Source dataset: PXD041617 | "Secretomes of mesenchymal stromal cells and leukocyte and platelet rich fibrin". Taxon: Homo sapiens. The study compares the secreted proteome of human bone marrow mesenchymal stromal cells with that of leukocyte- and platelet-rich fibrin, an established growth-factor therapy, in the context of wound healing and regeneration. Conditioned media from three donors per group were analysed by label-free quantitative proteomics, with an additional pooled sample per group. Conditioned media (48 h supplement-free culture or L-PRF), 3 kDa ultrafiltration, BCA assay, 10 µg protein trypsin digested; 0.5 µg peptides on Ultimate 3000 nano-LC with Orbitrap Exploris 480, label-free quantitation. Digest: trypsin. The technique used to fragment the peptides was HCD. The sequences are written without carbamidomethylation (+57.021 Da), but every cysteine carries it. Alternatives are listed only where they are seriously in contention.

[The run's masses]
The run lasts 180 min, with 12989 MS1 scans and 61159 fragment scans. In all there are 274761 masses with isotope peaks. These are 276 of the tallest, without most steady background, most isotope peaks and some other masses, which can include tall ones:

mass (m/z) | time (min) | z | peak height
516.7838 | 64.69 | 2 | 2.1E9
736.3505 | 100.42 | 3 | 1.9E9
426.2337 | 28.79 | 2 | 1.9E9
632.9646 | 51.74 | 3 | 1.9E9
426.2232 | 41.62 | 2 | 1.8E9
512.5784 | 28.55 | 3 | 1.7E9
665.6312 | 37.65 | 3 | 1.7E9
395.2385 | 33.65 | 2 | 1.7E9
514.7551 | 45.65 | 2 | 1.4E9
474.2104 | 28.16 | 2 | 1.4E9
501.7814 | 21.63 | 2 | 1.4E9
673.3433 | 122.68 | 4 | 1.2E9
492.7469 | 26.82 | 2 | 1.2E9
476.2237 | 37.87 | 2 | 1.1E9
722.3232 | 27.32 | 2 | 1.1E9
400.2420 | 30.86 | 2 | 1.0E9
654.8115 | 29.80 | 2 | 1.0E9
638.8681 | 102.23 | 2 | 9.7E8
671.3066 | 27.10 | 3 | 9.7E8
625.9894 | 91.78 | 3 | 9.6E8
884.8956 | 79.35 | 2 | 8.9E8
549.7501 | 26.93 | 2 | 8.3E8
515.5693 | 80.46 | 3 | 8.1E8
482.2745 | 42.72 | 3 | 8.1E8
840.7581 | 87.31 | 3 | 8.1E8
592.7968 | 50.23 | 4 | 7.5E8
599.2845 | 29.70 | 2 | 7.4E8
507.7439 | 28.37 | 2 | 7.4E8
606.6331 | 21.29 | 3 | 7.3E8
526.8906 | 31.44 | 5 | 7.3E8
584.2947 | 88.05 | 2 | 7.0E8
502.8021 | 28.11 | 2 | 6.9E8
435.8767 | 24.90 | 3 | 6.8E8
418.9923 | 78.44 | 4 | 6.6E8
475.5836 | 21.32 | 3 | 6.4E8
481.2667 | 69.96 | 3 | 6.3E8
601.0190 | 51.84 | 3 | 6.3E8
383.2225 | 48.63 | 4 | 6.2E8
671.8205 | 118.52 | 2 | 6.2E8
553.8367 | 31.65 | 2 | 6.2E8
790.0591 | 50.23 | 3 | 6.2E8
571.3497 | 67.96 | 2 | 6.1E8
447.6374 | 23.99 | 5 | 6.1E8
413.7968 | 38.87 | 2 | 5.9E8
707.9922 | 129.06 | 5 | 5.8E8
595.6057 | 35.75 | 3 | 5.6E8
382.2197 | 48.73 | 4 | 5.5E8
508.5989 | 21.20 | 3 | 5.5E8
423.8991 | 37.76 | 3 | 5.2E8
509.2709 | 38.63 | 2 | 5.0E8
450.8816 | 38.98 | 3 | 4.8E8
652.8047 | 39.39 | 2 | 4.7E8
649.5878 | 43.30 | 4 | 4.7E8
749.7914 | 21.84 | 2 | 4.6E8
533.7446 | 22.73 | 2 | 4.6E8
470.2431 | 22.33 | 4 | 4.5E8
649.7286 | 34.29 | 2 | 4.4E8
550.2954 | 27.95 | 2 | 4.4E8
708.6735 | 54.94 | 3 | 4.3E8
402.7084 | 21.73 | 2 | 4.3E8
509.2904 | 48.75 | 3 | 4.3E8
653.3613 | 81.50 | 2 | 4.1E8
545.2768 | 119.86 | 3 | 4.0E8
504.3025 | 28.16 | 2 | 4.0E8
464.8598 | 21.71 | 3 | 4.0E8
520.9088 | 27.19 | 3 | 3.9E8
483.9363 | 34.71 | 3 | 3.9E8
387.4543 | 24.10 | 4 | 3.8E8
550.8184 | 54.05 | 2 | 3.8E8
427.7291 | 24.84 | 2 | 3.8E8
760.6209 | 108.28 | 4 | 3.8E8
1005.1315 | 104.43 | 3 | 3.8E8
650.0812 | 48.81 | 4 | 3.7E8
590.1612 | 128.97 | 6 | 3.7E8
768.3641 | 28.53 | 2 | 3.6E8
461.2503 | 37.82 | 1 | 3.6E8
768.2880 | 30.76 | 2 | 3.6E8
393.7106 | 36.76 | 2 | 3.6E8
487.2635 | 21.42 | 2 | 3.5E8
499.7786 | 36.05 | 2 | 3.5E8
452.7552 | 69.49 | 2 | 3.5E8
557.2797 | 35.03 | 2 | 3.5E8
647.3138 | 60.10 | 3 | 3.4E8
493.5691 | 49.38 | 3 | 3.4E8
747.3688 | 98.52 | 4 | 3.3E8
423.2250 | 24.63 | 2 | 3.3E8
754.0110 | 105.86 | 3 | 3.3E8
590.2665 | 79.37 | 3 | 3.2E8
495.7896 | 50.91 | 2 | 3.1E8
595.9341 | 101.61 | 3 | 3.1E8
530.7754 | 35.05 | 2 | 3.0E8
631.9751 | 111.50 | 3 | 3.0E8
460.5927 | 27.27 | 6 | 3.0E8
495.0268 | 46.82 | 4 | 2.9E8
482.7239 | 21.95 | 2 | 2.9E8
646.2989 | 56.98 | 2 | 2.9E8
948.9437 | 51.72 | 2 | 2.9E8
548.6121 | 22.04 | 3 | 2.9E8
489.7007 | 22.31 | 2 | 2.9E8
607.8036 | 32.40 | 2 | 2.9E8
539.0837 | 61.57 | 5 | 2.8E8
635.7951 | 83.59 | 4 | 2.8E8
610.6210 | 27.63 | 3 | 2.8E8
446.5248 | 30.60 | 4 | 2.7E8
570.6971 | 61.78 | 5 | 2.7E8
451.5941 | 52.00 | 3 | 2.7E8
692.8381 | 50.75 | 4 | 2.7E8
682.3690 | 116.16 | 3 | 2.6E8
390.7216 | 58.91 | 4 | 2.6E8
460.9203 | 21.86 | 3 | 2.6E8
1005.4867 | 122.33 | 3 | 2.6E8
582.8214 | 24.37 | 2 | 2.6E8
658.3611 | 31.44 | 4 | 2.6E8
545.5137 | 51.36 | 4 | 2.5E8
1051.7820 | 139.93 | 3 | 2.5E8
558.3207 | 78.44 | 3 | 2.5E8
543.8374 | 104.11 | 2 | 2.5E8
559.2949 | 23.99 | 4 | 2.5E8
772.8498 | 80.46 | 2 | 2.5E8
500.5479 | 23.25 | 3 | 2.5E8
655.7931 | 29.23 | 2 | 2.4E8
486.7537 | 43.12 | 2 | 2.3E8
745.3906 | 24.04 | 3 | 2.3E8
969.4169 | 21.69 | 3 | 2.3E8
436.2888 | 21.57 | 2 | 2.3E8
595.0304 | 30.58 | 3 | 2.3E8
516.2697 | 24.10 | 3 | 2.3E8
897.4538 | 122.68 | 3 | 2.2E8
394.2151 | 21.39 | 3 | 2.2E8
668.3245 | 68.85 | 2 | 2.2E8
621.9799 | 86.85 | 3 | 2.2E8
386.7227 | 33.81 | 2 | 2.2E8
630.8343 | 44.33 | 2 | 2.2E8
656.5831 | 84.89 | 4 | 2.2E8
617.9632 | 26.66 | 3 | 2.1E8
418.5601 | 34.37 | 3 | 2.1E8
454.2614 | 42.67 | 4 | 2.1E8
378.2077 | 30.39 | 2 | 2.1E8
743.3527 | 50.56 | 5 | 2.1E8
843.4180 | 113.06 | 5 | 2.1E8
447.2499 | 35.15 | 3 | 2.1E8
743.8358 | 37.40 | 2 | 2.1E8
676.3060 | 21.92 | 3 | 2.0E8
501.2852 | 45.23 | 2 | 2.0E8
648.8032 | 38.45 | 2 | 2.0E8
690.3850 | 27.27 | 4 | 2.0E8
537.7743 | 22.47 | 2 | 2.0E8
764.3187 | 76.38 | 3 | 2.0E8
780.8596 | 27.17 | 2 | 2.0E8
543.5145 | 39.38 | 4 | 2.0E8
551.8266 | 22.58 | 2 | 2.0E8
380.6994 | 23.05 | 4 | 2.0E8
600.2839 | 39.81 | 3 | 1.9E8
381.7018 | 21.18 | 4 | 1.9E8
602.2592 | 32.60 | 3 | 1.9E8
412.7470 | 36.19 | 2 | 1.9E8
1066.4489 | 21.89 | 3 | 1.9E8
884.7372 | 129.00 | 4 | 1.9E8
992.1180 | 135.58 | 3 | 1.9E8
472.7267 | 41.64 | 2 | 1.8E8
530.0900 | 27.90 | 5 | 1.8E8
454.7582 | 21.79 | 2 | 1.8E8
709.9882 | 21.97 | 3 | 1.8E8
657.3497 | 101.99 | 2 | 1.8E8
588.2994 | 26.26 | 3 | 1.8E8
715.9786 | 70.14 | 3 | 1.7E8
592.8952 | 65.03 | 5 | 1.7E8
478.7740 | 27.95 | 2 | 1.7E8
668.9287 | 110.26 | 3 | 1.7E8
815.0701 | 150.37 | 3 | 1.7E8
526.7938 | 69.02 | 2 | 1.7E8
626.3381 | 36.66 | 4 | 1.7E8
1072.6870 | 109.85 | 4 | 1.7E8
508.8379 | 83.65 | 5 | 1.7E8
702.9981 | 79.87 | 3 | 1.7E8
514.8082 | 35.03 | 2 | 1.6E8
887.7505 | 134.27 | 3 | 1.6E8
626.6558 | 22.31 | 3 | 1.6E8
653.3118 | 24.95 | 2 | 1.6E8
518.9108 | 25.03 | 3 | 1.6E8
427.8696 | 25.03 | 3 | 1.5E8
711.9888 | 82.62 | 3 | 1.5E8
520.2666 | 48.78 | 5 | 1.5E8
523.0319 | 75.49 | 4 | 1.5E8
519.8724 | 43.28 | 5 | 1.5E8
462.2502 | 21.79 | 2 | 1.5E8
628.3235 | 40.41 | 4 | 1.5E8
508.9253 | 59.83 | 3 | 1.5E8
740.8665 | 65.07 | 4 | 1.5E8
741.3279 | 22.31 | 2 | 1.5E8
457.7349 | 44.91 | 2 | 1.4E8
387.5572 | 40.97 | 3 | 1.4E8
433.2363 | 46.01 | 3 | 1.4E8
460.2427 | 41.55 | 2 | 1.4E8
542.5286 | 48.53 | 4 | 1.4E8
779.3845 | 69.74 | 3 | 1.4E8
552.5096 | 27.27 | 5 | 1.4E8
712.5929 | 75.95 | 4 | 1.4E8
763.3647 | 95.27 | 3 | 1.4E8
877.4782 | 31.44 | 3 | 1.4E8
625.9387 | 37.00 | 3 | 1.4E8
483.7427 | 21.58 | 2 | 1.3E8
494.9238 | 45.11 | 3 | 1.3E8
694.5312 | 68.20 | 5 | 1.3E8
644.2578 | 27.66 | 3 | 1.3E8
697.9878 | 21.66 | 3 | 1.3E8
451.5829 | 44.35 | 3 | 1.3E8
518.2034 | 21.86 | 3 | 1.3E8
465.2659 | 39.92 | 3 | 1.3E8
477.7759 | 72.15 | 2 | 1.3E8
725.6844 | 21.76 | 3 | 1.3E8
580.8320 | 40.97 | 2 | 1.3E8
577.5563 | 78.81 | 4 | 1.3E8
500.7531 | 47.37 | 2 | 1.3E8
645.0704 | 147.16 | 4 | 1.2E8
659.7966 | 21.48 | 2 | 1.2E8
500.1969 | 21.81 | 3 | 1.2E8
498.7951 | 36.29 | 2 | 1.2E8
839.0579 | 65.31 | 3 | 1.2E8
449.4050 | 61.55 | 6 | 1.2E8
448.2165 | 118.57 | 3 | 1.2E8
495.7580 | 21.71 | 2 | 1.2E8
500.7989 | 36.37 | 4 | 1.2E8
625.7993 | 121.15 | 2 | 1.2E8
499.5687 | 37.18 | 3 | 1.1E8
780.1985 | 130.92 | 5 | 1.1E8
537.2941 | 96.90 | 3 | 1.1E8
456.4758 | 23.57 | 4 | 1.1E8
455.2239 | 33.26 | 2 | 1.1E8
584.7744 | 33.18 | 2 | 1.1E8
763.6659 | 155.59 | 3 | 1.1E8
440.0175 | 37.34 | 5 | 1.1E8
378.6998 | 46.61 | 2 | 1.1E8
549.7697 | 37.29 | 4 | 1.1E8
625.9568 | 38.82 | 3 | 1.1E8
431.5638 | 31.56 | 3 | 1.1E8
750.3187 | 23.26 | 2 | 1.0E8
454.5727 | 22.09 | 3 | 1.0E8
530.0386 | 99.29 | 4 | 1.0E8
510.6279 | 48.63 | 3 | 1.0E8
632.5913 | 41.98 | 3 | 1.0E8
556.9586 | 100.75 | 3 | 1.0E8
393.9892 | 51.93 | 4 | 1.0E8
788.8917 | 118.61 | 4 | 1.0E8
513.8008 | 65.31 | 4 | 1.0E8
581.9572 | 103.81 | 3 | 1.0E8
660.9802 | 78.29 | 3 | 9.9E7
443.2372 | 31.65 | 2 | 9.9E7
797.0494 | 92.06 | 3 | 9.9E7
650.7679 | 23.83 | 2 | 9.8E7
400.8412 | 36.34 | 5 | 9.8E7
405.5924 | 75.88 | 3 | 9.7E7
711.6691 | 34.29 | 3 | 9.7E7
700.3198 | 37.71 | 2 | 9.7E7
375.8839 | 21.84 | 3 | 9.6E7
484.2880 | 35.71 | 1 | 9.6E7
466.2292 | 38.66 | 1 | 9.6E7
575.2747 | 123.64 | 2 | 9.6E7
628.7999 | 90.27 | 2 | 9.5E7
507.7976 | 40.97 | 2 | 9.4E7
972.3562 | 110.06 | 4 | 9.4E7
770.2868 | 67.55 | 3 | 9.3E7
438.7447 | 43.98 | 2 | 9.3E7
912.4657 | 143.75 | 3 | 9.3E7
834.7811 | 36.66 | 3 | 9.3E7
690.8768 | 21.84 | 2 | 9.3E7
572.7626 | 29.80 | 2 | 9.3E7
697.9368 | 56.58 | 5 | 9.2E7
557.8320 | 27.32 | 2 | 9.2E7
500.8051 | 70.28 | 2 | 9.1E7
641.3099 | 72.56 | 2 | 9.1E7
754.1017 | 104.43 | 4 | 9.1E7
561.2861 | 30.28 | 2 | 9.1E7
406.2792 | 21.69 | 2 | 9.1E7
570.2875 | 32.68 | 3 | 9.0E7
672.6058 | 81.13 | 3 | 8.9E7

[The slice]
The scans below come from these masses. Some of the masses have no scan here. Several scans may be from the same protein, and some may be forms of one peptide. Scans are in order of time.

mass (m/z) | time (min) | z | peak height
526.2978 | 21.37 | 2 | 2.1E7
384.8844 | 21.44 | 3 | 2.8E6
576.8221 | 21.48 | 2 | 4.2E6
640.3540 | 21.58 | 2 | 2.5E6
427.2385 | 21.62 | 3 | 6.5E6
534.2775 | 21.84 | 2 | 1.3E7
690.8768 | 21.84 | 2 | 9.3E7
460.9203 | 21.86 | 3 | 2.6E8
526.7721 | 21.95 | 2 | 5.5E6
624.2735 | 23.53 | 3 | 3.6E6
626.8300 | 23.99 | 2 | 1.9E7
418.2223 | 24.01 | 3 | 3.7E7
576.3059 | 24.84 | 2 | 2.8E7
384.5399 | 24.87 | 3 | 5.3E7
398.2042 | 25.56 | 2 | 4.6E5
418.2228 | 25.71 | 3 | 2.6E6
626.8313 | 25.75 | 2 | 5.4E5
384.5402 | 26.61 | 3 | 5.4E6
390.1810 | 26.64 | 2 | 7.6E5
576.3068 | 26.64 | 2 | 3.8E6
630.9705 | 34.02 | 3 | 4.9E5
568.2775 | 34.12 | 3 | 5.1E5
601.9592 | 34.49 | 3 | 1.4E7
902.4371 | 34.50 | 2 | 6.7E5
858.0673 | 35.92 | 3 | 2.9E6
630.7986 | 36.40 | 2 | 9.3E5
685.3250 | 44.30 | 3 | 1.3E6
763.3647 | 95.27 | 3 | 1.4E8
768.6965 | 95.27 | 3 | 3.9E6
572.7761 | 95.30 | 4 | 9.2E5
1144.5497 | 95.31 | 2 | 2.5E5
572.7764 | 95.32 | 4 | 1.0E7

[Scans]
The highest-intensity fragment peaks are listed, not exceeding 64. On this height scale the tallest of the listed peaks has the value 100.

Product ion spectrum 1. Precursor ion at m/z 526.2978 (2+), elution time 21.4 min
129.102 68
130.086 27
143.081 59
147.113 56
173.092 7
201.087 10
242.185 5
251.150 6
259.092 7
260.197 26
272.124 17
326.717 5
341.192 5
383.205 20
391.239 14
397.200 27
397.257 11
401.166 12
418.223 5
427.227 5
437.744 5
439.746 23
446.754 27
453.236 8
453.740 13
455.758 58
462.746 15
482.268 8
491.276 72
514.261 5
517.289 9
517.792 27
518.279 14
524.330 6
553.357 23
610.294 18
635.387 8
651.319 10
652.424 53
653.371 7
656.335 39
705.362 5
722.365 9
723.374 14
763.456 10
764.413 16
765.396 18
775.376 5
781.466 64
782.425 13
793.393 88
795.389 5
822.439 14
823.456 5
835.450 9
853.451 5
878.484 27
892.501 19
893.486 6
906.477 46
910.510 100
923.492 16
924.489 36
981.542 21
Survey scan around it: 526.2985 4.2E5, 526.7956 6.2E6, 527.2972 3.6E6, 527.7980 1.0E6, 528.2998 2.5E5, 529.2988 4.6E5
Best match: KTVIGPDGHK [near certain]
From: Fibrinogen alpha chain (FGA, P02671)
Fragment ions:
129.102 y1-H2O
130.086 y1-NH3
147.113 y1
341.192 y3
453.740 y9-NH3++
517.289 prec-H2O++
610.294 y6
705.362 y7-H2O
723.374 y7
822.439 y8
906.477 y9-NH3
923.492 y9

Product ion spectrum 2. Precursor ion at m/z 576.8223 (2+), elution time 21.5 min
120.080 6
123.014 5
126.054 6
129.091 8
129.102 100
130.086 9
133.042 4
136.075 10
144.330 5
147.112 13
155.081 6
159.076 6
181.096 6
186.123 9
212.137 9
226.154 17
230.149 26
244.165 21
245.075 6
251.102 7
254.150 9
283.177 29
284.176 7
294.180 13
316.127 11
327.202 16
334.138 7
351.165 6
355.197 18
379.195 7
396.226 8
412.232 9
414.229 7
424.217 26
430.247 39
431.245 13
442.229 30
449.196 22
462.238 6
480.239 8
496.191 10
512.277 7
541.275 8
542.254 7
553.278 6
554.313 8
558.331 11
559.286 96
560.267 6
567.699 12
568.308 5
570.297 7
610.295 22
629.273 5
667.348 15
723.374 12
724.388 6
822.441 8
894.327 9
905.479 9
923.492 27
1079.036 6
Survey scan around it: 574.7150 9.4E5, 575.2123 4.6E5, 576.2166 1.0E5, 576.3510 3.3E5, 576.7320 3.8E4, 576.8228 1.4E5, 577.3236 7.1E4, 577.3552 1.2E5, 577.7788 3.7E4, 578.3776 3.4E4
Relative to scan 1, this peptide measures about 101.05 Da heavier. Shared peaks include scan 1's y1, y6, y7, y8 and y9.
Best match: TKTVIGPDGHK [near certain]
From: Fibrinogen alpha chain (FGA, P02671)
Fragment ions:
129.102 y1-H2O
130.086 y1-NH3
147.112 y1
212.137 b2-H2O
230.149 b2
284.176 y2
553.278 y5
568.308 prec-NH3++
610.295 y6
723.374 y7
822.441 y8
905.479 y9-H2O
923.492 y9

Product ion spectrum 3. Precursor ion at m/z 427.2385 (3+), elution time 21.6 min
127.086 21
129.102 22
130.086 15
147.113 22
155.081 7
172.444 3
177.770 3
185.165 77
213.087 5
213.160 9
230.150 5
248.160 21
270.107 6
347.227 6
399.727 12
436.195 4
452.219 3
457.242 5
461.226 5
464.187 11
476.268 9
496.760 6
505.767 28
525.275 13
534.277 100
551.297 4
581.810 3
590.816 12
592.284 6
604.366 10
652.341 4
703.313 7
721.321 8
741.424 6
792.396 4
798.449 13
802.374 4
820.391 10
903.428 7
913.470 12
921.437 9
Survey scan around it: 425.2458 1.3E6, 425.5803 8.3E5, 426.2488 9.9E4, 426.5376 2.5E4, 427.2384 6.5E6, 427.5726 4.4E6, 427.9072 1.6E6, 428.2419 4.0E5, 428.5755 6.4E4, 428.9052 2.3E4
Best match: VIGPDGHKEVTK [near certain]
From: Fibrinogen alpha chain (FGA, P02671)
Fragment ions:
127.086 internal GP-CO
129.102 y1-H2O
130.086 y1-NH3
147.113 y1
155.081 internal GP
185.165 a2
213.087 internal PD
213.160 b2
230.150 y2-H2O
248.160 y2
270.107 internal GPD
347.227 y3
399.727 y7++
457.242 y8++
476.268 y4
496.760 y9-H2O++
505.767 y9++
525.275 y10-H2O++
534.277 y10++
581.810 y11-H2O++
590.816 y11++
604.366 y5
741.424 y6
798.449 y7
913.470 y8

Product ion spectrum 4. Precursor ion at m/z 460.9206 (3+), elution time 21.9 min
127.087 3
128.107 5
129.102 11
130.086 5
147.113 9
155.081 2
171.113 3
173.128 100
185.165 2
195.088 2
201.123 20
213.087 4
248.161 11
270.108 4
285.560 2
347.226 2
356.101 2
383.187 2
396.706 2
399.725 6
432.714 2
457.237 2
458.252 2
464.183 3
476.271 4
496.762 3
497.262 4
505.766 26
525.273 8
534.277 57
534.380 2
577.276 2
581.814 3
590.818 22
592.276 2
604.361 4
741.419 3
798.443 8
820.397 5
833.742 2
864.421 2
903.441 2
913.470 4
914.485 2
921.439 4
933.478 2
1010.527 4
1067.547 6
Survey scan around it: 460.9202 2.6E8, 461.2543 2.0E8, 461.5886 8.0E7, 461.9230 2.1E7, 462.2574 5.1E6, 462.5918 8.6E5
Compared with scan 3, the neutral mass is about 101.05 Da heavier. The peaks in common include scan 3's y6, y7, y7++, y8, y8++, y9++, y10++ and y11++.
Best match: TVIGPDGHKEVTK [near certain]
From: Fibrinogen alpha chain (FGA, P02671)
Fragment ions:
127.087 internal GP-CO
129.102 y1-H2O
130.086 y1-NH3
147.113 y1
155.081 internal GP
171.113 internal IG
173.128 a2
195.088 internal GH
201.123 b2
213.087 internal PD
248.161 y2
270.108 internal GPD
347.226 y3
399.725 y7++
457.237 y8++
476.271 y4
496.762 y9-H2O++
505.766 y9++
525.273 y10-H2O++
534.277 y10++
581.814 y11-H2O++
590.818 y11++
604.361 y5
741.419 y6
798.443 y7
913.470 y8
1010.527 y9
1067.547 y10

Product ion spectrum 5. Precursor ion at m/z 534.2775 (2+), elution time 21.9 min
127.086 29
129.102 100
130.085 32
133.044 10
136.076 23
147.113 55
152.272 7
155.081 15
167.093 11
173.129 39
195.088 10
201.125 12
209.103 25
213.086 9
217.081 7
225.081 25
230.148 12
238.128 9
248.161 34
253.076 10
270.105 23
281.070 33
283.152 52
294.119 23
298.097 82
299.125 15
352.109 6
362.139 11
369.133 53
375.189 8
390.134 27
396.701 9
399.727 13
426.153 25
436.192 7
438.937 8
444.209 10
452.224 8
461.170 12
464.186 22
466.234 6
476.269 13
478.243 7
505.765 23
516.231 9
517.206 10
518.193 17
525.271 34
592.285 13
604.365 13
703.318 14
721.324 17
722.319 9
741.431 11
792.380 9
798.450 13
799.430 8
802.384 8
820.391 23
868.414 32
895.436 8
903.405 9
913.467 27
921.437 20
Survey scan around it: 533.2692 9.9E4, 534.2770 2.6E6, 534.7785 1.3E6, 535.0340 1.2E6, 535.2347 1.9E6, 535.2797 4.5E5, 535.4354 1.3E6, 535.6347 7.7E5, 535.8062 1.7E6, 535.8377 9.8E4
Against scan 3, the neutral mass is about 212.15 Da lighter. Shared peaks include scan 3's y2, y4, y5, y6, y7, y7++, y8 and y9++.
Best match: GPDGHKEVTK [near certain]
From: Fibrinogen alpha chain (FGA, P02671)
Fragment ions:
127.086 a2
129.102 y1-H2O
130.085 y1-NH3
147.113 y1
155.081 b2
230.148 y2-H2O
248.161 y2
270.105 b3
399.727 y7++
436.192 a5
452.224 b9-H2O++
464.186 b5
476.269 y4
505.765 y9++
525.271 prec-H2O++
592.285 b6
604.365 y5
703.318 b7-H2O
721.324 b7
741.431 y6
798.450 y7
802.384 b8-H2O
820.391 b8
913.467 y8
921.437 b9

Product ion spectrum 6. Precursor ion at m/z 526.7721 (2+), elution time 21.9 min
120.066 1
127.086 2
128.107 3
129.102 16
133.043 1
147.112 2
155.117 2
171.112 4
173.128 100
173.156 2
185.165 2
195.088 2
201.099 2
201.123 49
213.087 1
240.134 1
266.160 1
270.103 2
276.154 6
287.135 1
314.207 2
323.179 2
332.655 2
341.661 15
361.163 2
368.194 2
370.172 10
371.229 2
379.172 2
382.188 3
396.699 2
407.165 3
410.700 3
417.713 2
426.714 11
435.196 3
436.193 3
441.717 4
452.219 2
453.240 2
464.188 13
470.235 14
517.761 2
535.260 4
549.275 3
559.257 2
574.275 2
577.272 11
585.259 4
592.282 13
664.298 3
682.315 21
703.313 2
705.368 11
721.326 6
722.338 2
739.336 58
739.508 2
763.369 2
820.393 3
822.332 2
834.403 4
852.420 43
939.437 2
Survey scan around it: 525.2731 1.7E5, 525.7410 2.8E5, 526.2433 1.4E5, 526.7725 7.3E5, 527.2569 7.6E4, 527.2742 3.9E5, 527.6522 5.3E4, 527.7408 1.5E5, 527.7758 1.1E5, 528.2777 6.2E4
Against scan 4, this peptide measures about 328.21 Da lighter. Shared peaks include scan 4's b2. Moved by the same mass, divided by the ion's charge: scan 4's y5 to 276.154 (y2 here), y7 to 470.235 (y4 here), y8 to 585.259 (y5 here), y9 to 682.315 (y6 here), y9++ to 341.661 (y6++ here).
Best match: TVIGPDGHKE [near certain]
From: Fibrinogen alpha chain (FGA, P02671)
Fragment ions:
171.112 internal IG
173.128 a2
195.088 internal GH
201.123 b2
213.087 internal PD
266.160 internal HK
276.154 y2
314.207 b3
323.179 internal GHK
332.655 y6-H2O++
341.661 y6++
361.163 y7-H2O++
370.172 y7++
371.229 b4
407.165 internal PDGH
417.713 y8-H2O++
426.714 y8++
452.219 y4-H2O
453.240 b9++
470.235 y4
517.761 prec-H2O++
535.260 internal PDGHK
585.259 y5
664.298 y6-H2O
682.315 y6
721.326 y7-H2O
739.336 y7
834.403 y8-H2O
852.420 y8

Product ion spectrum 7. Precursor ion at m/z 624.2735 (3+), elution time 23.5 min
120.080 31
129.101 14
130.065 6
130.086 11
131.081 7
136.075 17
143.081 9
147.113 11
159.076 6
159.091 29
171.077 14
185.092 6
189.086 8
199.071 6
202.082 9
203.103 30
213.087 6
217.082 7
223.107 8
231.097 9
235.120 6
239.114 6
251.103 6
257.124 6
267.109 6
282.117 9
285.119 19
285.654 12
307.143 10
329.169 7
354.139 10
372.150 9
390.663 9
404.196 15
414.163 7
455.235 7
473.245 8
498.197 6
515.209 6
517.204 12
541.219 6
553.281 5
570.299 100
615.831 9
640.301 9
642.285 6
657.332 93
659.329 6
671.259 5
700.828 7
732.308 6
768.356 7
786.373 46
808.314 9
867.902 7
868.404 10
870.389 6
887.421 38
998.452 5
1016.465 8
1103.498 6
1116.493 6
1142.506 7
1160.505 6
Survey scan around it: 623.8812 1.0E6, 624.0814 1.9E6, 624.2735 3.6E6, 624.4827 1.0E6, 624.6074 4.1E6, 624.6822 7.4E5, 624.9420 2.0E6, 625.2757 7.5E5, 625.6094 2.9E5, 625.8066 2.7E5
Best match: GGSTSYGTGSETESPRNPS [near certain]
From: Fibrinogen alpha chain (FGA, P02671)
Fragment ions:
131.081 internal GT-CO
136.075 Imm-Y
159.076 internal GT
171.077 internal ST-H2O
185.092 y2-H2O
189.086 internal ST
199.071 internal SE-H2O
202.082 b3
203.103 y2
213.087 internal ET-H2O
217.082 internal SE
223.107 internal SY-CO
231.097 internal ET
251.103 internal SY
285.119 b4-H2O
285.654 y5++
329.169 y6++
372.150 b5-H2O
455.235 y4-H2O
473.245 y4
570.299 y5
640.301 y6-NH3
657.332 y6
768.356 y7-H2O
786.373 y7
870.389 y8-NH3
887.421 y8
998.452 y9-H2O
1016.465 y9
1103.498 y10
1142.506 y11-H2O

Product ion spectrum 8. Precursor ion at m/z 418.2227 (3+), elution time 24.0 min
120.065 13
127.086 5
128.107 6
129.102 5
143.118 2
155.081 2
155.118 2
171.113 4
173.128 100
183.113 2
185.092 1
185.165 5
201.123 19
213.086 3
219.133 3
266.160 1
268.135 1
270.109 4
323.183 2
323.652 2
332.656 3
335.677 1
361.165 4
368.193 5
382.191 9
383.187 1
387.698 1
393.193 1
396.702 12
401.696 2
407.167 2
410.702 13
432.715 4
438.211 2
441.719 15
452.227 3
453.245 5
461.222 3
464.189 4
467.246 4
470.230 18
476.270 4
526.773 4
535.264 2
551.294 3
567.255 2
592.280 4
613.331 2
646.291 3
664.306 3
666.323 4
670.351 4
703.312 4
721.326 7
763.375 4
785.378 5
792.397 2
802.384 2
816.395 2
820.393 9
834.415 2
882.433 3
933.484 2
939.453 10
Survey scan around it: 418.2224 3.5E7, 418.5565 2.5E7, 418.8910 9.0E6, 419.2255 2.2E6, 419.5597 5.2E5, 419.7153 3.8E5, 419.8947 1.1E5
Against scan 4, this peptide measures about 128.09 Da lighter. Recurring here: scan 4's b2. Moved by the same mass: scan 4's y2 to 120.065 (y1 here), y3 to 219.133 (y2 here), y5 to 476.270 (y4 here), y6 to 613.331 (y5 here), y7 to 670.351 (y6 here).
Best match: TVIGPDGHKEVT [near certain]
From: Fibrinogen alpha chain (FGA, P02671)
Fragment ions:
120.065 y1
127.086 internal GP-CO
143.118 internal IG-CO
155.081 internal GP
171.113 internal IG
173.128 a2
183.113 b2-H2O
185.092 internal PD-CO
201.123 b2
213.086 internal PD
219.133 y2
266.160 internal HK
270.109 internal GPD
323.183 internal GHK
335.677 y6++
393.193 y7++
407.167 internal PDGH
432.715 y8-H2O++
438.211 internal DGHK
441.719 y8++
452.227 internal GHKE
453.245 b9++
461.222 y9-H2O++
470.230 y9++
476.270 y4
526.773 y10++
535.264 internal PDGHK
613.331 y5
664.306 internal PDGHKE
670.351 y6
785.378 y7
882.433 y8
939.453 y9

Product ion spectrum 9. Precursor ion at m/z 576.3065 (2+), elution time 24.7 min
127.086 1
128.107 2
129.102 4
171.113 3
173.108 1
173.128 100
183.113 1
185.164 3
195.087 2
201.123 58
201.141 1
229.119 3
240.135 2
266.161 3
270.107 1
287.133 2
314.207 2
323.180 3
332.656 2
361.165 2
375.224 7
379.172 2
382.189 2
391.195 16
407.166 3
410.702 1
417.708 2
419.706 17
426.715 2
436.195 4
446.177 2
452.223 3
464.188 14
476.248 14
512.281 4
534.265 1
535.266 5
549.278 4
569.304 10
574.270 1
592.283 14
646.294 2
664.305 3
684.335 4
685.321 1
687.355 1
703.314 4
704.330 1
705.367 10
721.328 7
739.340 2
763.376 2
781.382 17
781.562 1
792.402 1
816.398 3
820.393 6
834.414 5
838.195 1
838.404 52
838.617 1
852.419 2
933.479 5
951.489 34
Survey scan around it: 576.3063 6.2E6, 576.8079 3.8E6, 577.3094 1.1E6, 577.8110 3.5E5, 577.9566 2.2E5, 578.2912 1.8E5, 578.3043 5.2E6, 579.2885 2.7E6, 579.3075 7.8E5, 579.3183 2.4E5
Against scan 6, this peptide measures about 99.07 Da heavier. Recurring here: that scan's b2 and b3. Moved by the same mass, divided by the ion's charge: scan 6's y2 to 375.224 (y3 here), y4 to 569.304 (y5 here), y5 to 684.335 (y6 here), y6 to 781.382 (y7 here), y6++ to 391.195 (y7++ here).
Best match: TVIGPDGHKEV [near certain]
From: Fibrinogen alpha chain (FGA, P02671)
Fragment ions:
171.113 internal IG
173.128 a2
183.113 b2-H2O
195.087 internal GH
201.123 b2
229.119 y2-H2O
266.161 internal HK
270.107 internal GPD
314.207 b3
323.180 internal GHK
375.224 y3
382.189 y7-H2O++
391.195 y7++
407.166 internal PDGH
410.702 y8-H2O++
419.706 y8++
452.223 internal GHKE
476.248 y9++
512.281 y4
535.266 internal PDGHK
569.304 y5
664.305 internal PDGHKE
684.335 y6
763.376 y7-H2O
781.382 y7
820.393 y8-H2O
838.404 y8
933.479 y9-H2O
951.489 y9

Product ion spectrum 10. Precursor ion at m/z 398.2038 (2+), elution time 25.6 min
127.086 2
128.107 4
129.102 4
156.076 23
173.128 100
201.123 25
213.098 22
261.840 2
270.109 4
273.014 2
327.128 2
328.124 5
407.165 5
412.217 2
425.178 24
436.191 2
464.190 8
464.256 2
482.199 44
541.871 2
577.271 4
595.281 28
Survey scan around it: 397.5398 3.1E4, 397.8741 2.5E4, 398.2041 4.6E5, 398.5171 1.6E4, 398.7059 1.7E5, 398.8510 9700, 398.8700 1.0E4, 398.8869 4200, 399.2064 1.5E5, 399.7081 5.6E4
Compared with scan 6, the neutral mass is about 257.14 Da lighter. Recurring here: that scan's b2. Moved by the same mass: that scan's y4 to 213.098 (y2 here), y5 to 328.124 (y3 here), y6 to 425.178 (y4 here), y7 to 482.199 (y5 here), y8 to 595.281 (y6 here).
Best match: TVIGPDGH [near certain]
From: Fibrinogen alpha chain (FGA, P02671)
Fragment ions:
156.076 y1
173.128 a2
201.123 b2
213.098 y2
270.109 internal GPD
327.128 internal GPDG
328.124 y3
407.165 y4-H2O
425.178 y4
464.190 y5-H2O
482.199 y5
577.271 y6-H2O
595.281 y6

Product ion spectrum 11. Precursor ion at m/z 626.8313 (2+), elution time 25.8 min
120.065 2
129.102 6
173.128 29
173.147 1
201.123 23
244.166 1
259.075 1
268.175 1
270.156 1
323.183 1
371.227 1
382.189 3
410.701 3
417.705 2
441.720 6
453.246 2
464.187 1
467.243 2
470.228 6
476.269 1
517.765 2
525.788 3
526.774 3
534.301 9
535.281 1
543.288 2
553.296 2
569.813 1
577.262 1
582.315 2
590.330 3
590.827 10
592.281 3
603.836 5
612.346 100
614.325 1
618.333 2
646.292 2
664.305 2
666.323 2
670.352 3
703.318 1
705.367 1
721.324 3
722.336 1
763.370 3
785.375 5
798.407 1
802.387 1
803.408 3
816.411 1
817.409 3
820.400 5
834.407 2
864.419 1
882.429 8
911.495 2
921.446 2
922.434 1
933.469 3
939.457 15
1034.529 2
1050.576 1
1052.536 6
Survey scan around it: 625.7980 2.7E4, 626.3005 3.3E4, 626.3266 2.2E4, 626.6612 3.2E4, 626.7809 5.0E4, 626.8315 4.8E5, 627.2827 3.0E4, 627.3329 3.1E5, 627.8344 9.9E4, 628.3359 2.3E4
Same neutral mass as scan 8, in a different charge state, but 2 min later. Recurring here: that scan's y4, y6, y7, y8, y8++, y9, y9++ and y10++.
Best match: TVIGPDGHKEVT [near certain]
From: Fibrinogen alpha chain (FGA, P02671)
Fragment ions:
120.065 y1
173.128 a2
201.123 b2
323.183 internal GHK
371.227 b4
441.720 y8++
453.246 b9++
470.228 y9++
476.269 y4
517.765 b10++
526.774 y10++
664.305 internal PDGHKE
670.352 y6
785.375 y7
864.419 y8-H2O
882.429 y8
921.446 y9-H2O
922.434 y9-NH3
939.457 y9
1034.529 b10
1052.536 y10

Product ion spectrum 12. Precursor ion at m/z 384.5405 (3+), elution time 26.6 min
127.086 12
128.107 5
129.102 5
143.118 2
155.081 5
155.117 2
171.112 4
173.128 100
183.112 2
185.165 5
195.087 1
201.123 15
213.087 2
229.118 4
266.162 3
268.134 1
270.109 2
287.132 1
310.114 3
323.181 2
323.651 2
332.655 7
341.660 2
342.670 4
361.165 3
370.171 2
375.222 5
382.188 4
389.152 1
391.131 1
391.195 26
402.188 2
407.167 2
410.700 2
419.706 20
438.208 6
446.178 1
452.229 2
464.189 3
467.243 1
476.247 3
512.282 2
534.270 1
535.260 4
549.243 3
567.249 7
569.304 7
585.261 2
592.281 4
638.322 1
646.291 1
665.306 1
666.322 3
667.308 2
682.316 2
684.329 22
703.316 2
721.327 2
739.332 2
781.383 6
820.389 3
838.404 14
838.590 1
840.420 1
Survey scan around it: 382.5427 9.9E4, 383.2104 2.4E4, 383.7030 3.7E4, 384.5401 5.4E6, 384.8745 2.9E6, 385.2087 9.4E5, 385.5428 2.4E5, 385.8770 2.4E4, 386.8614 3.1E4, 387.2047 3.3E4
The same neutral mass as scan 9, at another charge, but 2 min later. Shared peaks include that scan's y4, y5, y6, y7, y7++, y8, y8++ and y9++.
Best match: TVIGPDGHKEV [near certain]
From: Fibrinogen alpha chain (FGA, P02671)
Fragment ions:
127.086 internal GP-CO
143.118 internal IG-CO
155.081 internal GP
171.112 internal IG
173.128 a2
183.112 b2-H2O
195.087 internal GH
201.123 b2
213.087 internal PD
229.118 y2-H2O
266.162 internal HK
270.109 internal GPD
310.114 internal DGH
323.181 internal GHK
342.670 y6++
375.222 y3
382.188 y7-H2O++
391.195 y7++
407.167 internal PDGH
410.700 y8-H2O++
419.706 y8++
438.208 internal DGHK
467.243 y9-H2O++
476.247 y9++
512.282 y4
535.260 internal PDGHK
569.304 y5
666.322 y6-H2O
667.308 y6-NH3
684.329 y6
781.383 y7
820.389 y8-H2O
838.404 y8

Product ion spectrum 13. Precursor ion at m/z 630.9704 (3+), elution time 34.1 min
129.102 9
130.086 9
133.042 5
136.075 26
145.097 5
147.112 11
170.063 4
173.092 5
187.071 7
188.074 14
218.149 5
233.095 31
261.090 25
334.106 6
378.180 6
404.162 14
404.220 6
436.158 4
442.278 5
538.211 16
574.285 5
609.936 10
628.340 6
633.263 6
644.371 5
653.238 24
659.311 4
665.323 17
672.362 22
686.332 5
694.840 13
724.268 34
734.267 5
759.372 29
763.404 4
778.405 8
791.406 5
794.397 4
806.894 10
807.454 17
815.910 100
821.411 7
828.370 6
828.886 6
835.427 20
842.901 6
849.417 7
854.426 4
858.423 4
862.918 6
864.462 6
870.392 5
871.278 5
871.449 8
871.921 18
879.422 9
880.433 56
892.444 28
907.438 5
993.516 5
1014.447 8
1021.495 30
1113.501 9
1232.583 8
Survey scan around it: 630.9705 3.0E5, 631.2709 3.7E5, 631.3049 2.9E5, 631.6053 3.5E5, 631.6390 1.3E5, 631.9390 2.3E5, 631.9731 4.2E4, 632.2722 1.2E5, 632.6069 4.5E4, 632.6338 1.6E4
Best match: MELERPGGNEITRGGSTS [near certain]
From: Fibrinogen alpha chain (FGA, P02671)
Fragment ions:
233.095 a2
261.090 b2
659.311 b5
665.323 y7
686.332 y14-NH3++
694.840 y14++
759.372 y15++
778.405 y8
806.894 y16-H2O++
815.910 y16++
842.901 b16++
871.921 y17-NH3++
880.433 y17++
907.438 y9
1021.495 y10
1113.501 b10
1232.583 y13

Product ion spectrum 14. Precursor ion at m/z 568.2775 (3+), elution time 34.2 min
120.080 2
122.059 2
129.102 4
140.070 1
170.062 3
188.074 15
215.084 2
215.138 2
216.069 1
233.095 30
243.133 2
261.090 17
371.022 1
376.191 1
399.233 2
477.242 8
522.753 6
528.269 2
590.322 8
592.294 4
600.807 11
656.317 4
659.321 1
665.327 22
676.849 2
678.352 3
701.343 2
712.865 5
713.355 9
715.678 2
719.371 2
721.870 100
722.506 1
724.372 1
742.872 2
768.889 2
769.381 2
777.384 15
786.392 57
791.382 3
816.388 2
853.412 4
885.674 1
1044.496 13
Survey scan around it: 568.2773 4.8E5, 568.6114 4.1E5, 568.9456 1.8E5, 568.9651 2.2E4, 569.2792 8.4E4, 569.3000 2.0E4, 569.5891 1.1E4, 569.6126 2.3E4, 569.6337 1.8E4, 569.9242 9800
Relative to scan 13, this peptide measures about 188.08 Da lighter. Recurring here: that scan's b2 and b5. Shifted by that mass, divided by the ion's charge: scan 13's y7 to 477.242 (y5 here), y8 to 590.322 (y6 here), y9 to 719.371 (y7 here), y13 to 1044.496 (y11 here), y14++ to 600.807 (y12++ here).
Best match: MELERPGGNEITRGGS [near certain]
From: Fibrinogen alpha chain (FGA, P02671)
Fragment ions:
215.138 internal IT
233.095 a2
243.133 internal EL
261.090 b2
376.191 y4
399.233 internal LER
477.242 y5
522.753 y11++
590.322 y6
592.294 y12-NH3++
600.807 y12++
656.317 y13-H2O++
659.321 b5
665.327 y13++
712.865 y14-H2O++
713.355 y14-NH3++
719.371 y7
721.870 y14++
777.384 y15-H2O++
786.392 y15++
816.388 y8-NH3
1044.496 y11

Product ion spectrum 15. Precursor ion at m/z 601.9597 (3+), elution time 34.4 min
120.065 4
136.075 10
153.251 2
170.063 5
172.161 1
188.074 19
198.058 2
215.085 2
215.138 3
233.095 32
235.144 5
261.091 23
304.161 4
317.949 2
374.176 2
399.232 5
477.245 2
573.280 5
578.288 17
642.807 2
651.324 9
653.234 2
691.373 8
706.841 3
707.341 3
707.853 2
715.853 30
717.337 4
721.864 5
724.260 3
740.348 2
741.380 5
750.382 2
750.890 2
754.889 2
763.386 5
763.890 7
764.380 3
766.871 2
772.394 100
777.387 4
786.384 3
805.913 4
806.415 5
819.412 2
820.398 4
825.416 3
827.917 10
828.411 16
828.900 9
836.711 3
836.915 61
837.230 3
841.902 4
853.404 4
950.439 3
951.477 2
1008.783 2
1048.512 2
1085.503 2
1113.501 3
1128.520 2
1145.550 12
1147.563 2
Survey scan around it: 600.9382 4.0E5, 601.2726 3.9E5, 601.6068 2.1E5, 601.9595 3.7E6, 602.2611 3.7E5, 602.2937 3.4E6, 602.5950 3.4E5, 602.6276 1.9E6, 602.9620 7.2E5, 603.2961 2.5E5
Relative to scan 13, the neutral mass is about 87.03 Da lighter. The peaks in common include that scan's b2 and b10. Moved by the same mass, divided by the ion's charge: that scan's y7 to 578.288 (y6 here), y8 to 691.373 (y7 here), y13 to 1145.550 (y12 here), y14++ to 651.324 (y13++ here), y15++ to 715.853 (y14++ here).
Best match: MELERPGGNEITRGGST [near certain]
From: Fibrinogen alpha chain (FGA, P02671)
Fragment ions:
120.065 y1
215.138 internal IT
233.095 a2
261.091 b2
374.176 b3
399.232 internal LER
477.245 y5
573.280 y12++
578.288 y6
651.324 y13++
691.373 y7
706.841 y14-H2O++
707.341 y14-NH3++
715.853 y14++
763.386 y15-H2O++
763.890 y15-NH3++
772.394 y15++
827.917 y16-H2O++
828.411 y16-NH3++
836.915 y16++
1048.512 y11
1085.503 a10
1113.501 b10
1128.520 y12-NH3
1145.550 y12

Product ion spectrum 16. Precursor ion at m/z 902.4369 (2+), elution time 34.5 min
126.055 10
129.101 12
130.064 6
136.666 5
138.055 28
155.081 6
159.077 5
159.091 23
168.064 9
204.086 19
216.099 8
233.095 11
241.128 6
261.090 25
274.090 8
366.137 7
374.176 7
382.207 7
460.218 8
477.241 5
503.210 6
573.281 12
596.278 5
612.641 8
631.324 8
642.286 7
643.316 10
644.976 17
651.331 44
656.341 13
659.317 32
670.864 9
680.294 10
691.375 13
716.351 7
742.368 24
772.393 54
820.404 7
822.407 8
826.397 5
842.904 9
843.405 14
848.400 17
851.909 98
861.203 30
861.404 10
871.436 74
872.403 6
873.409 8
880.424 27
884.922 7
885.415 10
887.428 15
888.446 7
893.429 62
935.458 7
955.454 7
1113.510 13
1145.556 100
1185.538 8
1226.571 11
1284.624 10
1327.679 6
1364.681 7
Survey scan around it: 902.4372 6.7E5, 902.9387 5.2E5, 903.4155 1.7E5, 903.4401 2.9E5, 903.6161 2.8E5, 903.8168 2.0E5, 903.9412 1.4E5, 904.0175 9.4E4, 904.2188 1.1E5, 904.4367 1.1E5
The same neutral mass as scan 15, in a different charge state and at about the same time. The peaks in common include that scan's b3, b10, y5, y7, y12, y12++, y13++ and y15++.
Best match: MELERPGGNEITRGGST [near certain]
From: Fibrinogen alpha chain (FGA, P02671)
Fragment ions:
155.081 internal PG
233.095 a2
261.090 b2
374.176 b3
460.218 y5-NH3
477.241 y5
503.210 b4
573.281 y12++
631.324 a5
642.286 b5-NH3
651.331 y13++
659.317 b5
691.375 y7
742.368 b13++
772.393 y15++
820.404 y8
842.904 b16++
843.405 b16++ isotope
893.429 prec-H2O++
1113.510 b10
1145.556 y12
1226.571 b11
1284.624 y13-NH3

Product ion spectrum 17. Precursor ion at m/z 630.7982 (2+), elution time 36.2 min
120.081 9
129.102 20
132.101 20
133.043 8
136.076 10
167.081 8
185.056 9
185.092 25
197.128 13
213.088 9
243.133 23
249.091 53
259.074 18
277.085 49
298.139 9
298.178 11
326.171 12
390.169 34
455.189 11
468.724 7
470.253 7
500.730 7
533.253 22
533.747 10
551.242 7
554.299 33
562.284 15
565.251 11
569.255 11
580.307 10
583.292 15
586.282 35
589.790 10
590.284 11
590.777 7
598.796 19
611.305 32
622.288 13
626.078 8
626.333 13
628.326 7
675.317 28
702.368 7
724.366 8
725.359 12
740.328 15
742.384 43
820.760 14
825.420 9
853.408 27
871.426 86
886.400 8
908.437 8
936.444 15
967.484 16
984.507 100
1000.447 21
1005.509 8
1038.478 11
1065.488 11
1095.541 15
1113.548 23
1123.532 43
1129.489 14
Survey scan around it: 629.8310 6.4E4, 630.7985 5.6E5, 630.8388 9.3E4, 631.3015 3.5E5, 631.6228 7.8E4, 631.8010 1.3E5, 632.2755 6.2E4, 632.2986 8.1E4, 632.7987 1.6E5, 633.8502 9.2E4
Best match: M(ox)ELERPGGNEI [near certain]
From: Fibrinogen alpha chain (FGA, P02671)
Fragment ions:
132.101 y1
213.088 b2-CH4SO
243.133 y2-H2O
249.091 a2
259.074 b2-H2O
277.085 b2
326.171 b3-CH4SO
390.169 b3
455.189 internal PGGNE
500.730 b9++
565.251 b10++
569.255 y6-NH3
586.282 y6
598.796 prec-CH4SO++
622.288 prec-NH3++
675.317 b5
724.366 y7-H2O
725.359 y7-NH3
742.384 y7
853.408 y8-H2O
871.426 y8
886.400 b8
967.484 y9-NH3
984.507 y9
1000.447 b9
1065.488 b10-CH4SO
1095.541 y10-H2O
1113.548 y10
1129.489 b10

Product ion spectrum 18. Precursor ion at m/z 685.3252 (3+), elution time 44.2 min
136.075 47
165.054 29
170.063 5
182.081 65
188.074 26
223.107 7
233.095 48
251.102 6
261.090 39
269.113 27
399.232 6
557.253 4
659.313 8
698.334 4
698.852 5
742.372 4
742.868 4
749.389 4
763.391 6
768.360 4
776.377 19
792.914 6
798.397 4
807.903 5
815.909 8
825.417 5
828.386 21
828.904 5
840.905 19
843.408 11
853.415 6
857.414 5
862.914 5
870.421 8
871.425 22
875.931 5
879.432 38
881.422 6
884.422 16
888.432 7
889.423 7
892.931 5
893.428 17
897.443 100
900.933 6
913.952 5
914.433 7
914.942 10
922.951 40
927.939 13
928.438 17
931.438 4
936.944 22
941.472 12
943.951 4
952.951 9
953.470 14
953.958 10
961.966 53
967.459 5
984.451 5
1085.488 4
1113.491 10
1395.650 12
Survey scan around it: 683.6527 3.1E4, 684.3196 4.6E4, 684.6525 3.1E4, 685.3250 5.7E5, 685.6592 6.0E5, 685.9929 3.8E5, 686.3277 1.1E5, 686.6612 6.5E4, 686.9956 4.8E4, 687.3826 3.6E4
Against scan 13, the neutral mass is about 163.06 Da heavier. The peaks in common include that scan's b2, b5 and b10. Shifted by that mass, divided by the ion's charge: scan 13's y7 to 828.386 (y8 here), y8 to 941.472 (y9 here), y13 to 1395.650 (y14 here), y14++ to 776.377 (y15++ here), y15++ to 840.905 (y16++ here).
Best match: MELERPGGNEITRGGSTSY [near certain]
From: Fibrinogen alpha chain (FGA, P02671)
Fragment ions:
136.075 Imm-Y
182.081 y1
233.095 a2
251.102 y2-H2O
261.090 b2
269.113 y2
399.232 internal LER
557.253 b10++
659.313 b5
698.334 y14++
742.372 b13++
742.868 b13++ isotope
776.377 y15++
828.386 y8
840.905 y16++
870.421 b8
884.422 b17-H2O++
888.432 y17-H2O++
893.428 b17++
897.443 y17++
927.939 b18-H2O++
928.438 b18-NH3++
936.944 b18++
941.472 y9
952.951 y18-H2O++
961.966 y18++
984.451 b9
1113.491 b10
1395.650 y14

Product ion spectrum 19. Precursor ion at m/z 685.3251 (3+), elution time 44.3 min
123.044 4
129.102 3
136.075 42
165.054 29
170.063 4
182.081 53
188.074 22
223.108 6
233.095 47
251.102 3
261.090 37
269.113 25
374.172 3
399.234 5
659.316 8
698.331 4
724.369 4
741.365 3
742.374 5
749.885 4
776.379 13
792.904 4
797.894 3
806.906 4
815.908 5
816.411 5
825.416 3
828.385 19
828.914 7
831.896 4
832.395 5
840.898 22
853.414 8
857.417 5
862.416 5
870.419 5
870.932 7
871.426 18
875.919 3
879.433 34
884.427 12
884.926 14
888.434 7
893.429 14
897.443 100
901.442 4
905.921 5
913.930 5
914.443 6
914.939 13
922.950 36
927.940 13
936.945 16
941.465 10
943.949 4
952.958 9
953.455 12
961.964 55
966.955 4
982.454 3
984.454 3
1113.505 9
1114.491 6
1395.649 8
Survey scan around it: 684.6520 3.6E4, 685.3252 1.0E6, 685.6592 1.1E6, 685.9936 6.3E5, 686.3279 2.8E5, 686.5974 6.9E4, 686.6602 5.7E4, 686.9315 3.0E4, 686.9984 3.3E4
Same precursor as scan 18 and at about the same time. The peaks in common include that scan's y8, y9, y14, y14++, y15++, y16++, y17++ and y18++.
Best match: MELERPGGNEITRGGSTSY [near certain]
From: Fibrinogen alpha chain (FGA, P02671)
Fragment ions:
136.075 Imm-Y
182.081 y1
233.095 a2
251.102 y2-H2O
261.090 b2
269.113 y2
374.172 b3
399.234 internal LER
659.316 b5
698.331 y14++
742.374 b13++
776.379 y15++
828.385 y8
831.896 y16-H2O++
832.395 y16-NH3++
840.898 y16++
870.419 b8
884.427 b17-H2O++
884.926 b17-NH3++
888.434 y17-H2O++
893.429 b17++
897.443 y17++
927.940 b18-H2O++
936.945 b18++
941.465 y9
952.958 y18-H2O++
953.455 y18-NH3++
961.964 y18++
984.454 b9
1113.505 b10
1395.649 y14

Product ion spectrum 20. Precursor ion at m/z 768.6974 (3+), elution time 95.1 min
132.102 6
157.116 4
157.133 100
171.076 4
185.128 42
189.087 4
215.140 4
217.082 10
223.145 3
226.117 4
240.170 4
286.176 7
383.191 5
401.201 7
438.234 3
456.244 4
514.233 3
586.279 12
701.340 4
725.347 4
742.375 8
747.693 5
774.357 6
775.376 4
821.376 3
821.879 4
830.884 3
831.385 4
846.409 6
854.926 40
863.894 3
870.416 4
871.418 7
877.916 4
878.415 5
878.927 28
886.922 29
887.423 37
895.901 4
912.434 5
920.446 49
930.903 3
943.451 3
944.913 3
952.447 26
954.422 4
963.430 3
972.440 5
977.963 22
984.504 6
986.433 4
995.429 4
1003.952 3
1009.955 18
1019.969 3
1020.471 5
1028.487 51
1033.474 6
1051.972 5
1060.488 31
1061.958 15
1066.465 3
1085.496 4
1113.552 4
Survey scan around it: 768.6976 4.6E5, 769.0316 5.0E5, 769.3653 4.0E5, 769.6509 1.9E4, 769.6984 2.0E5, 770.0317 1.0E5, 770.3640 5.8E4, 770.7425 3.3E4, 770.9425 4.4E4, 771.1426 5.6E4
Against scan 17, the neutral mass is about 1043.49 Da heavier. Recurring here: that scan's y1, y6, y7, y8, y9 and y10.
Best match: ALTDMPQMRM(ox)ELERPGGNEI [likely]; or ALTDMPQM(ox)RMELERPGGNEI [long shot]
Localization is not certain.
From: Fibrinogen alpha chain (FGA, P02671)
Fragment ions under the best match:
132.102 y1
157.133 a2
185.128 b2
189.087 internal TD-CO
215.140 internal LT
217.082 internal TD
226.117 internal PQ
286.176 b3
383.191 b4-H2O
401.201 b4
514.233 b5-H2O
586.279 y6
725.347 y7-NH3
742.375 y7
774.357 y13++
854.926 y15-CH4SO++
871.418 y8
877.916 y15-H2O++
878.415 y15-NH3++
886.922 y15++
887.423 y15++ isotope
920.446 y16-CH4SO++
943.451 y16-H2O++
952.447 y16++
977.963 y17-CH4SO++
984.504 y9
1009.955 y17++
1028.487 y18-CH4SO++
1051.972 y18-NH3++
1060.488 y18++
1113.552 y10

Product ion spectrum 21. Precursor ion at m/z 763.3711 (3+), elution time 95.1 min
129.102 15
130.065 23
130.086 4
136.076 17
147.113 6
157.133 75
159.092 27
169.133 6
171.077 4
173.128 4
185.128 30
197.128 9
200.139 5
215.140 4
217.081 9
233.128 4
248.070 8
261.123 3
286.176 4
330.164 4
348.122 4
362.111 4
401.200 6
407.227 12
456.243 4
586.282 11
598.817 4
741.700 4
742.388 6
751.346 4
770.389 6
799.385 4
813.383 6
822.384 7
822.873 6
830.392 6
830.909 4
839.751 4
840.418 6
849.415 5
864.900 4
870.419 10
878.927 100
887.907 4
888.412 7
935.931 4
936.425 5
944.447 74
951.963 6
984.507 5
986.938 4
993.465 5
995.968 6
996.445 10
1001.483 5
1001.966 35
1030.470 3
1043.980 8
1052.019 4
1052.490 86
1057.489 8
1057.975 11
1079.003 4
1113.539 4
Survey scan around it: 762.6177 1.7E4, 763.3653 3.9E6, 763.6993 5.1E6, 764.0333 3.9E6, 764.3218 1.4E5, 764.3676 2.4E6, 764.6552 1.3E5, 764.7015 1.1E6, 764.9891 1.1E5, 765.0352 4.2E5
Relative to scan 17, this peptide measures about 1027.51 Da heavier. Recurring here: scan 17's y6, y7, y9 and y10. Shifted by that mass, divided by the ion's charge: scan 17's b10++ to 1079.003 (b19++ here).
Best match: ALTDMPQMRMELERPGGNEI [very likely]
From: Fibrinogen alpha chain (FGA, P02671)
Fragment ions:
157.133 a2
185.128 b2
197.128 internal LT-H2O
215.140 internal LT
217.081 internal TD
286.176 b3
330.164 internal LTD
348.122 internal TDM
401.200 b4
586.282 y6
742.388 y7
830.392 y14++
870.419 y15-NH3++
878.927 y15++
888.412 b8
935.931 y16-NH3++
936.425 y16-NH3++ isotope
944.447 y16++
984.507 y9
993.465 y17-NH3++
1001.966 y17++
1043.980 y18-NH3++
1052.490 y18++
1079.003 b19++
1113.539 y10

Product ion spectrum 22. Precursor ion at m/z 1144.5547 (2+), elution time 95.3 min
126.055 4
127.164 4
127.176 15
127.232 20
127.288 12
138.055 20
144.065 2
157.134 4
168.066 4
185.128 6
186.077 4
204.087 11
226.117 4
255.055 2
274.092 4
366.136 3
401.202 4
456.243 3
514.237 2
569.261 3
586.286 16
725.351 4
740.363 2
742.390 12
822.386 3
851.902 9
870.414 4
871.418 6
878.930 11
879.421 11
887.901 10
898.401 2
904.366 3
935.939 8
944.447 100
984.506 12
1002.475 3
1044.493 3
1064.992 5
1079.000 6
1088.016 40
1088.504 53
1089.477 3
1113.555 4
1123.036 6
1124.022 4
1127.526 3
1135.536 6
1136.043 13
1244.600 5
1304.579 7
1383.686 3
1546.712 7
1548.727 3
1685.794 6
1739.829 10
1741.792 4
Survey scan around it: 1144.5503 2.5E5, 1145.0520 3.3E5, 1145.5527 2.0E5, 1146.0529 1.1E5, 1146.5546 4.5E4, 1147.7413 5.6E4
The same neutral mass as scan 21, in a different charge state and at about the same time. Recurring here: scan 21's b4, b19++, y6, y7, y9, y10, y15++ and y16++.
Best match: ALTDMPQMRMELERPGGNEI [very likely]
From: Fibrinogen alpha chain (FGA, P02671)
Fragment ions:
157.134 a2
185.128 b2
226.117 internal PQ
401.202 b4
514.237 b5-H2O
569.261 y6-NH3
586.286 y6
725.351 y7-NH3
742.390 y7
851.902 b14++
870.414 y15-NH3++
871.418 y8
878.930 y15++
935.939 y16-NH3++
944.447 y16++
984.506 y9
1044.493 b9
1079.000 b19++
1113.555 y10
1135.536 prec-H2O++
1136.043 prec-NH3++
1244.600 y11
1304.579 b11
1383.686 y12-NH3
1546.712 b13
1685.794 b14-NH3
1739.829 y15-NH3

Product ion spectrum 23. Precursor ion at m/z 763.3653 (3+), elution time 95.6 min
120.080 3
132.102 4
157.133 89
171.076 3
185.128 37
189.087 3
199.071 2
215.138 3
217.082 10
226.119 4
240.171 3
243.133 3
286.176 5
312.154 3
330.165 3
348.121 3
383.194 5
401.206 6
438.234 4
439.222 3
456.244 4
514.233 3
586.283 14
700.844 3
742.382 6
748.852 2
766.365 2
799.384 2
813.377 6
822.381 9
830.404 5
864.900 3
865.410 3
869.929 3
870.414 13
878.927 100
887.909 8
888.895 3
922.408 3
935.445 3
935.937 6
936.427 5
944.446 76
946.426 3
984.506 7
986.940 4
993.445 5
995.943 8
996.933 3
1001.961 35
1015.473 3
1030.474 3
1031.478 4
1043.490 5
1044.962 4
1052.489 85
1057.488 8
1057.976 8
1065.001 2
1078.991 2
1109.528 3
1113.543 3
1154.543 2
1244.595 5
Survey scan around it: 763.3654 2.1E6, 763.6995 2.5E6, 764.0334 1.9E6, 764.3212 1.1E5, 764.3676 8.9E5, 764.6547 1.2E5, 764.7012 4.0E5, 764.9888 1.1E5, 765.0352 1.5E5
Same precursor as scan 21 and at about the same time. Recurring here: that scan's y7, y9, y10, y14++, y15++, y16++, y17++ and y18++.
Best match: ALTDMPQMRMELERPGGNEI [near certain]
From: Fibrinogen alpha chain (FGA, P02671)
Fragment ions:
132.102 y1
157.133 a2
185.128 b2
189.087 internal TD-CO
199.071 internal TD-H2O
215.138 internal LT
217.082 internal TD
226.119 internal PQ
243.133 y2-H2O
286.176 b3
312.154 internal LTD-H2O
330.165 internal LTD
348.121 internal TDM
383.194 b4-H2O
401.206 b4
514.233 b5-H2O
586.283 y6
700.844 y12++
742.382 y7
766.365 y13++
830.404 y14++
869.929 y15-H2O++
870.414 y15-NH3++
878.927 y15++
935.445 y16-H2O++
935.937 y16-NH3++
944.446 y16++
984.506 y9
993.445 y17-NH3++
1001.961 y17++
1043.490 y18-H2O++
1052.489 y18++
1078.991 b19++
1113.543 y10
1244.595 y11

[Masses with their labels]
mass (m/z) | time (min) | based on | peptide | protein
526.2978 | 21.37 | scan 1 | KTVIGPDGHK | FGA
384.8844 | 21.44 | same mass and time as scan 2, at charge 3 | TKTVIGPDGHK | FGA
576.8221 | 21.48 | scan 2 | TKTVIGPDGHK | FGA
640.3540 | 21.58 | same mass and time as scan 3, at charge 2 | VIGPDGHKEVTK | FGA
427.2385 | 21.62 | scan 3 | VIGPDGHKEVTK | FGA
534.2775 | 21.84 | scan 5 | GPDGHKEVTK | FGA
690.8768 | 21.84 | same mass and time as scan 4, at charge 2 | TVIGPDGHKEVTK | FGA
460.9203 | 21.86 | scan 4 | TVIGPDGHKEVTK | FGA
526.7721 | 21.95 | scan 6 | TVIGPDGHKE | FGA
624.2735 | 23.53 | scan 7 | GGSTSYGTGSETESPRNPS | FGA
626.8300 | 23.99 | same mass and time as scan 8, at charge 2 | TVIGPDGHKEVT | FGA
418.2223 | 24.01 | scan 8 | TVIGPDGHKEVT | FGA
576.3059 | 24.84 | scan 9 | TVIGPDGHKEV | FGA
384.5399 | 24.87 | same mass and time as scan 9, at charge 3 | TVIGPDGHKEV | FGA
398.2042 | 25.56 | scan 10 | TVIGPDGH | FGA
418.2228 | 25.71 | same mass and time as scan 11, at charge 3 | TVIGPDGHKEVT | FGA
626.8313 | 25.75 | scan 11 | TVIGPDGHKEVT | FGA
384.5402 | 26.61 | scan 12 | TVIGPDGHKEV | FGA
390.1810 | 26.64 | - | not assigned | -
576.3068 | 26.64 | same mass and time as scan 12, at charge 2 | TVIGPDGHKEV | FGA
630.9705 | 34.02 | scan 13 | MELERPGGNEITRGGSTS | FGA
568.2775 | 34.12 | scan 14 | MELERPGGNEITRGGS | FGA
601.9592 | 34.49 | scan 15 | MELERPGGNEITRGGST | FGA
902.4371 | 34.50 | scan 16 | MELERPGGNEITRGGST | FGA
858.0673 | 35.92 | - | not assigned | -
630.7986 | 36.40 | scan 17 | M(ox)ELERPGGNEI | FGA
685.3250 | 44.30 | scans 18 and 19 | MELERPGGNEITRGGSTSY | FGA
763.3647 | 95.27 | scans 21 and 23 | ALTDMPQMRMELERPGGNEI | FGA
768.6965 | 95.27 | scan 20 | ALTDMPQMRM(ox)ELERPGGNEI (site uncertain) | FGA
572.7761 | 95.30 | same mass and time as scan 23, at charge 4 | ALTDMPQMRMELERPGGNEI | FGA
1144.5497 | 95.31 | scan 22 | ALTDMPQMRMELERPGGNEI | FGA
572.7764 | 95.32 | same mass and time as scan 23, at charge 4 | ALTDMPQMRMELERPGGNEI | FGA

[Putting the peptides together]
- Scans 1, 2, 3, 4, 5, 6, 7, 8, 9, 10, 11, 12, 13, 14, 15, 16, 17, 18, 19, 20, 21, 22 and 23: 16 peptides of Fibrinogen alpha chain (FGA, P02671). These scans cover residues 250-290 and 466-480 of its 866 residues.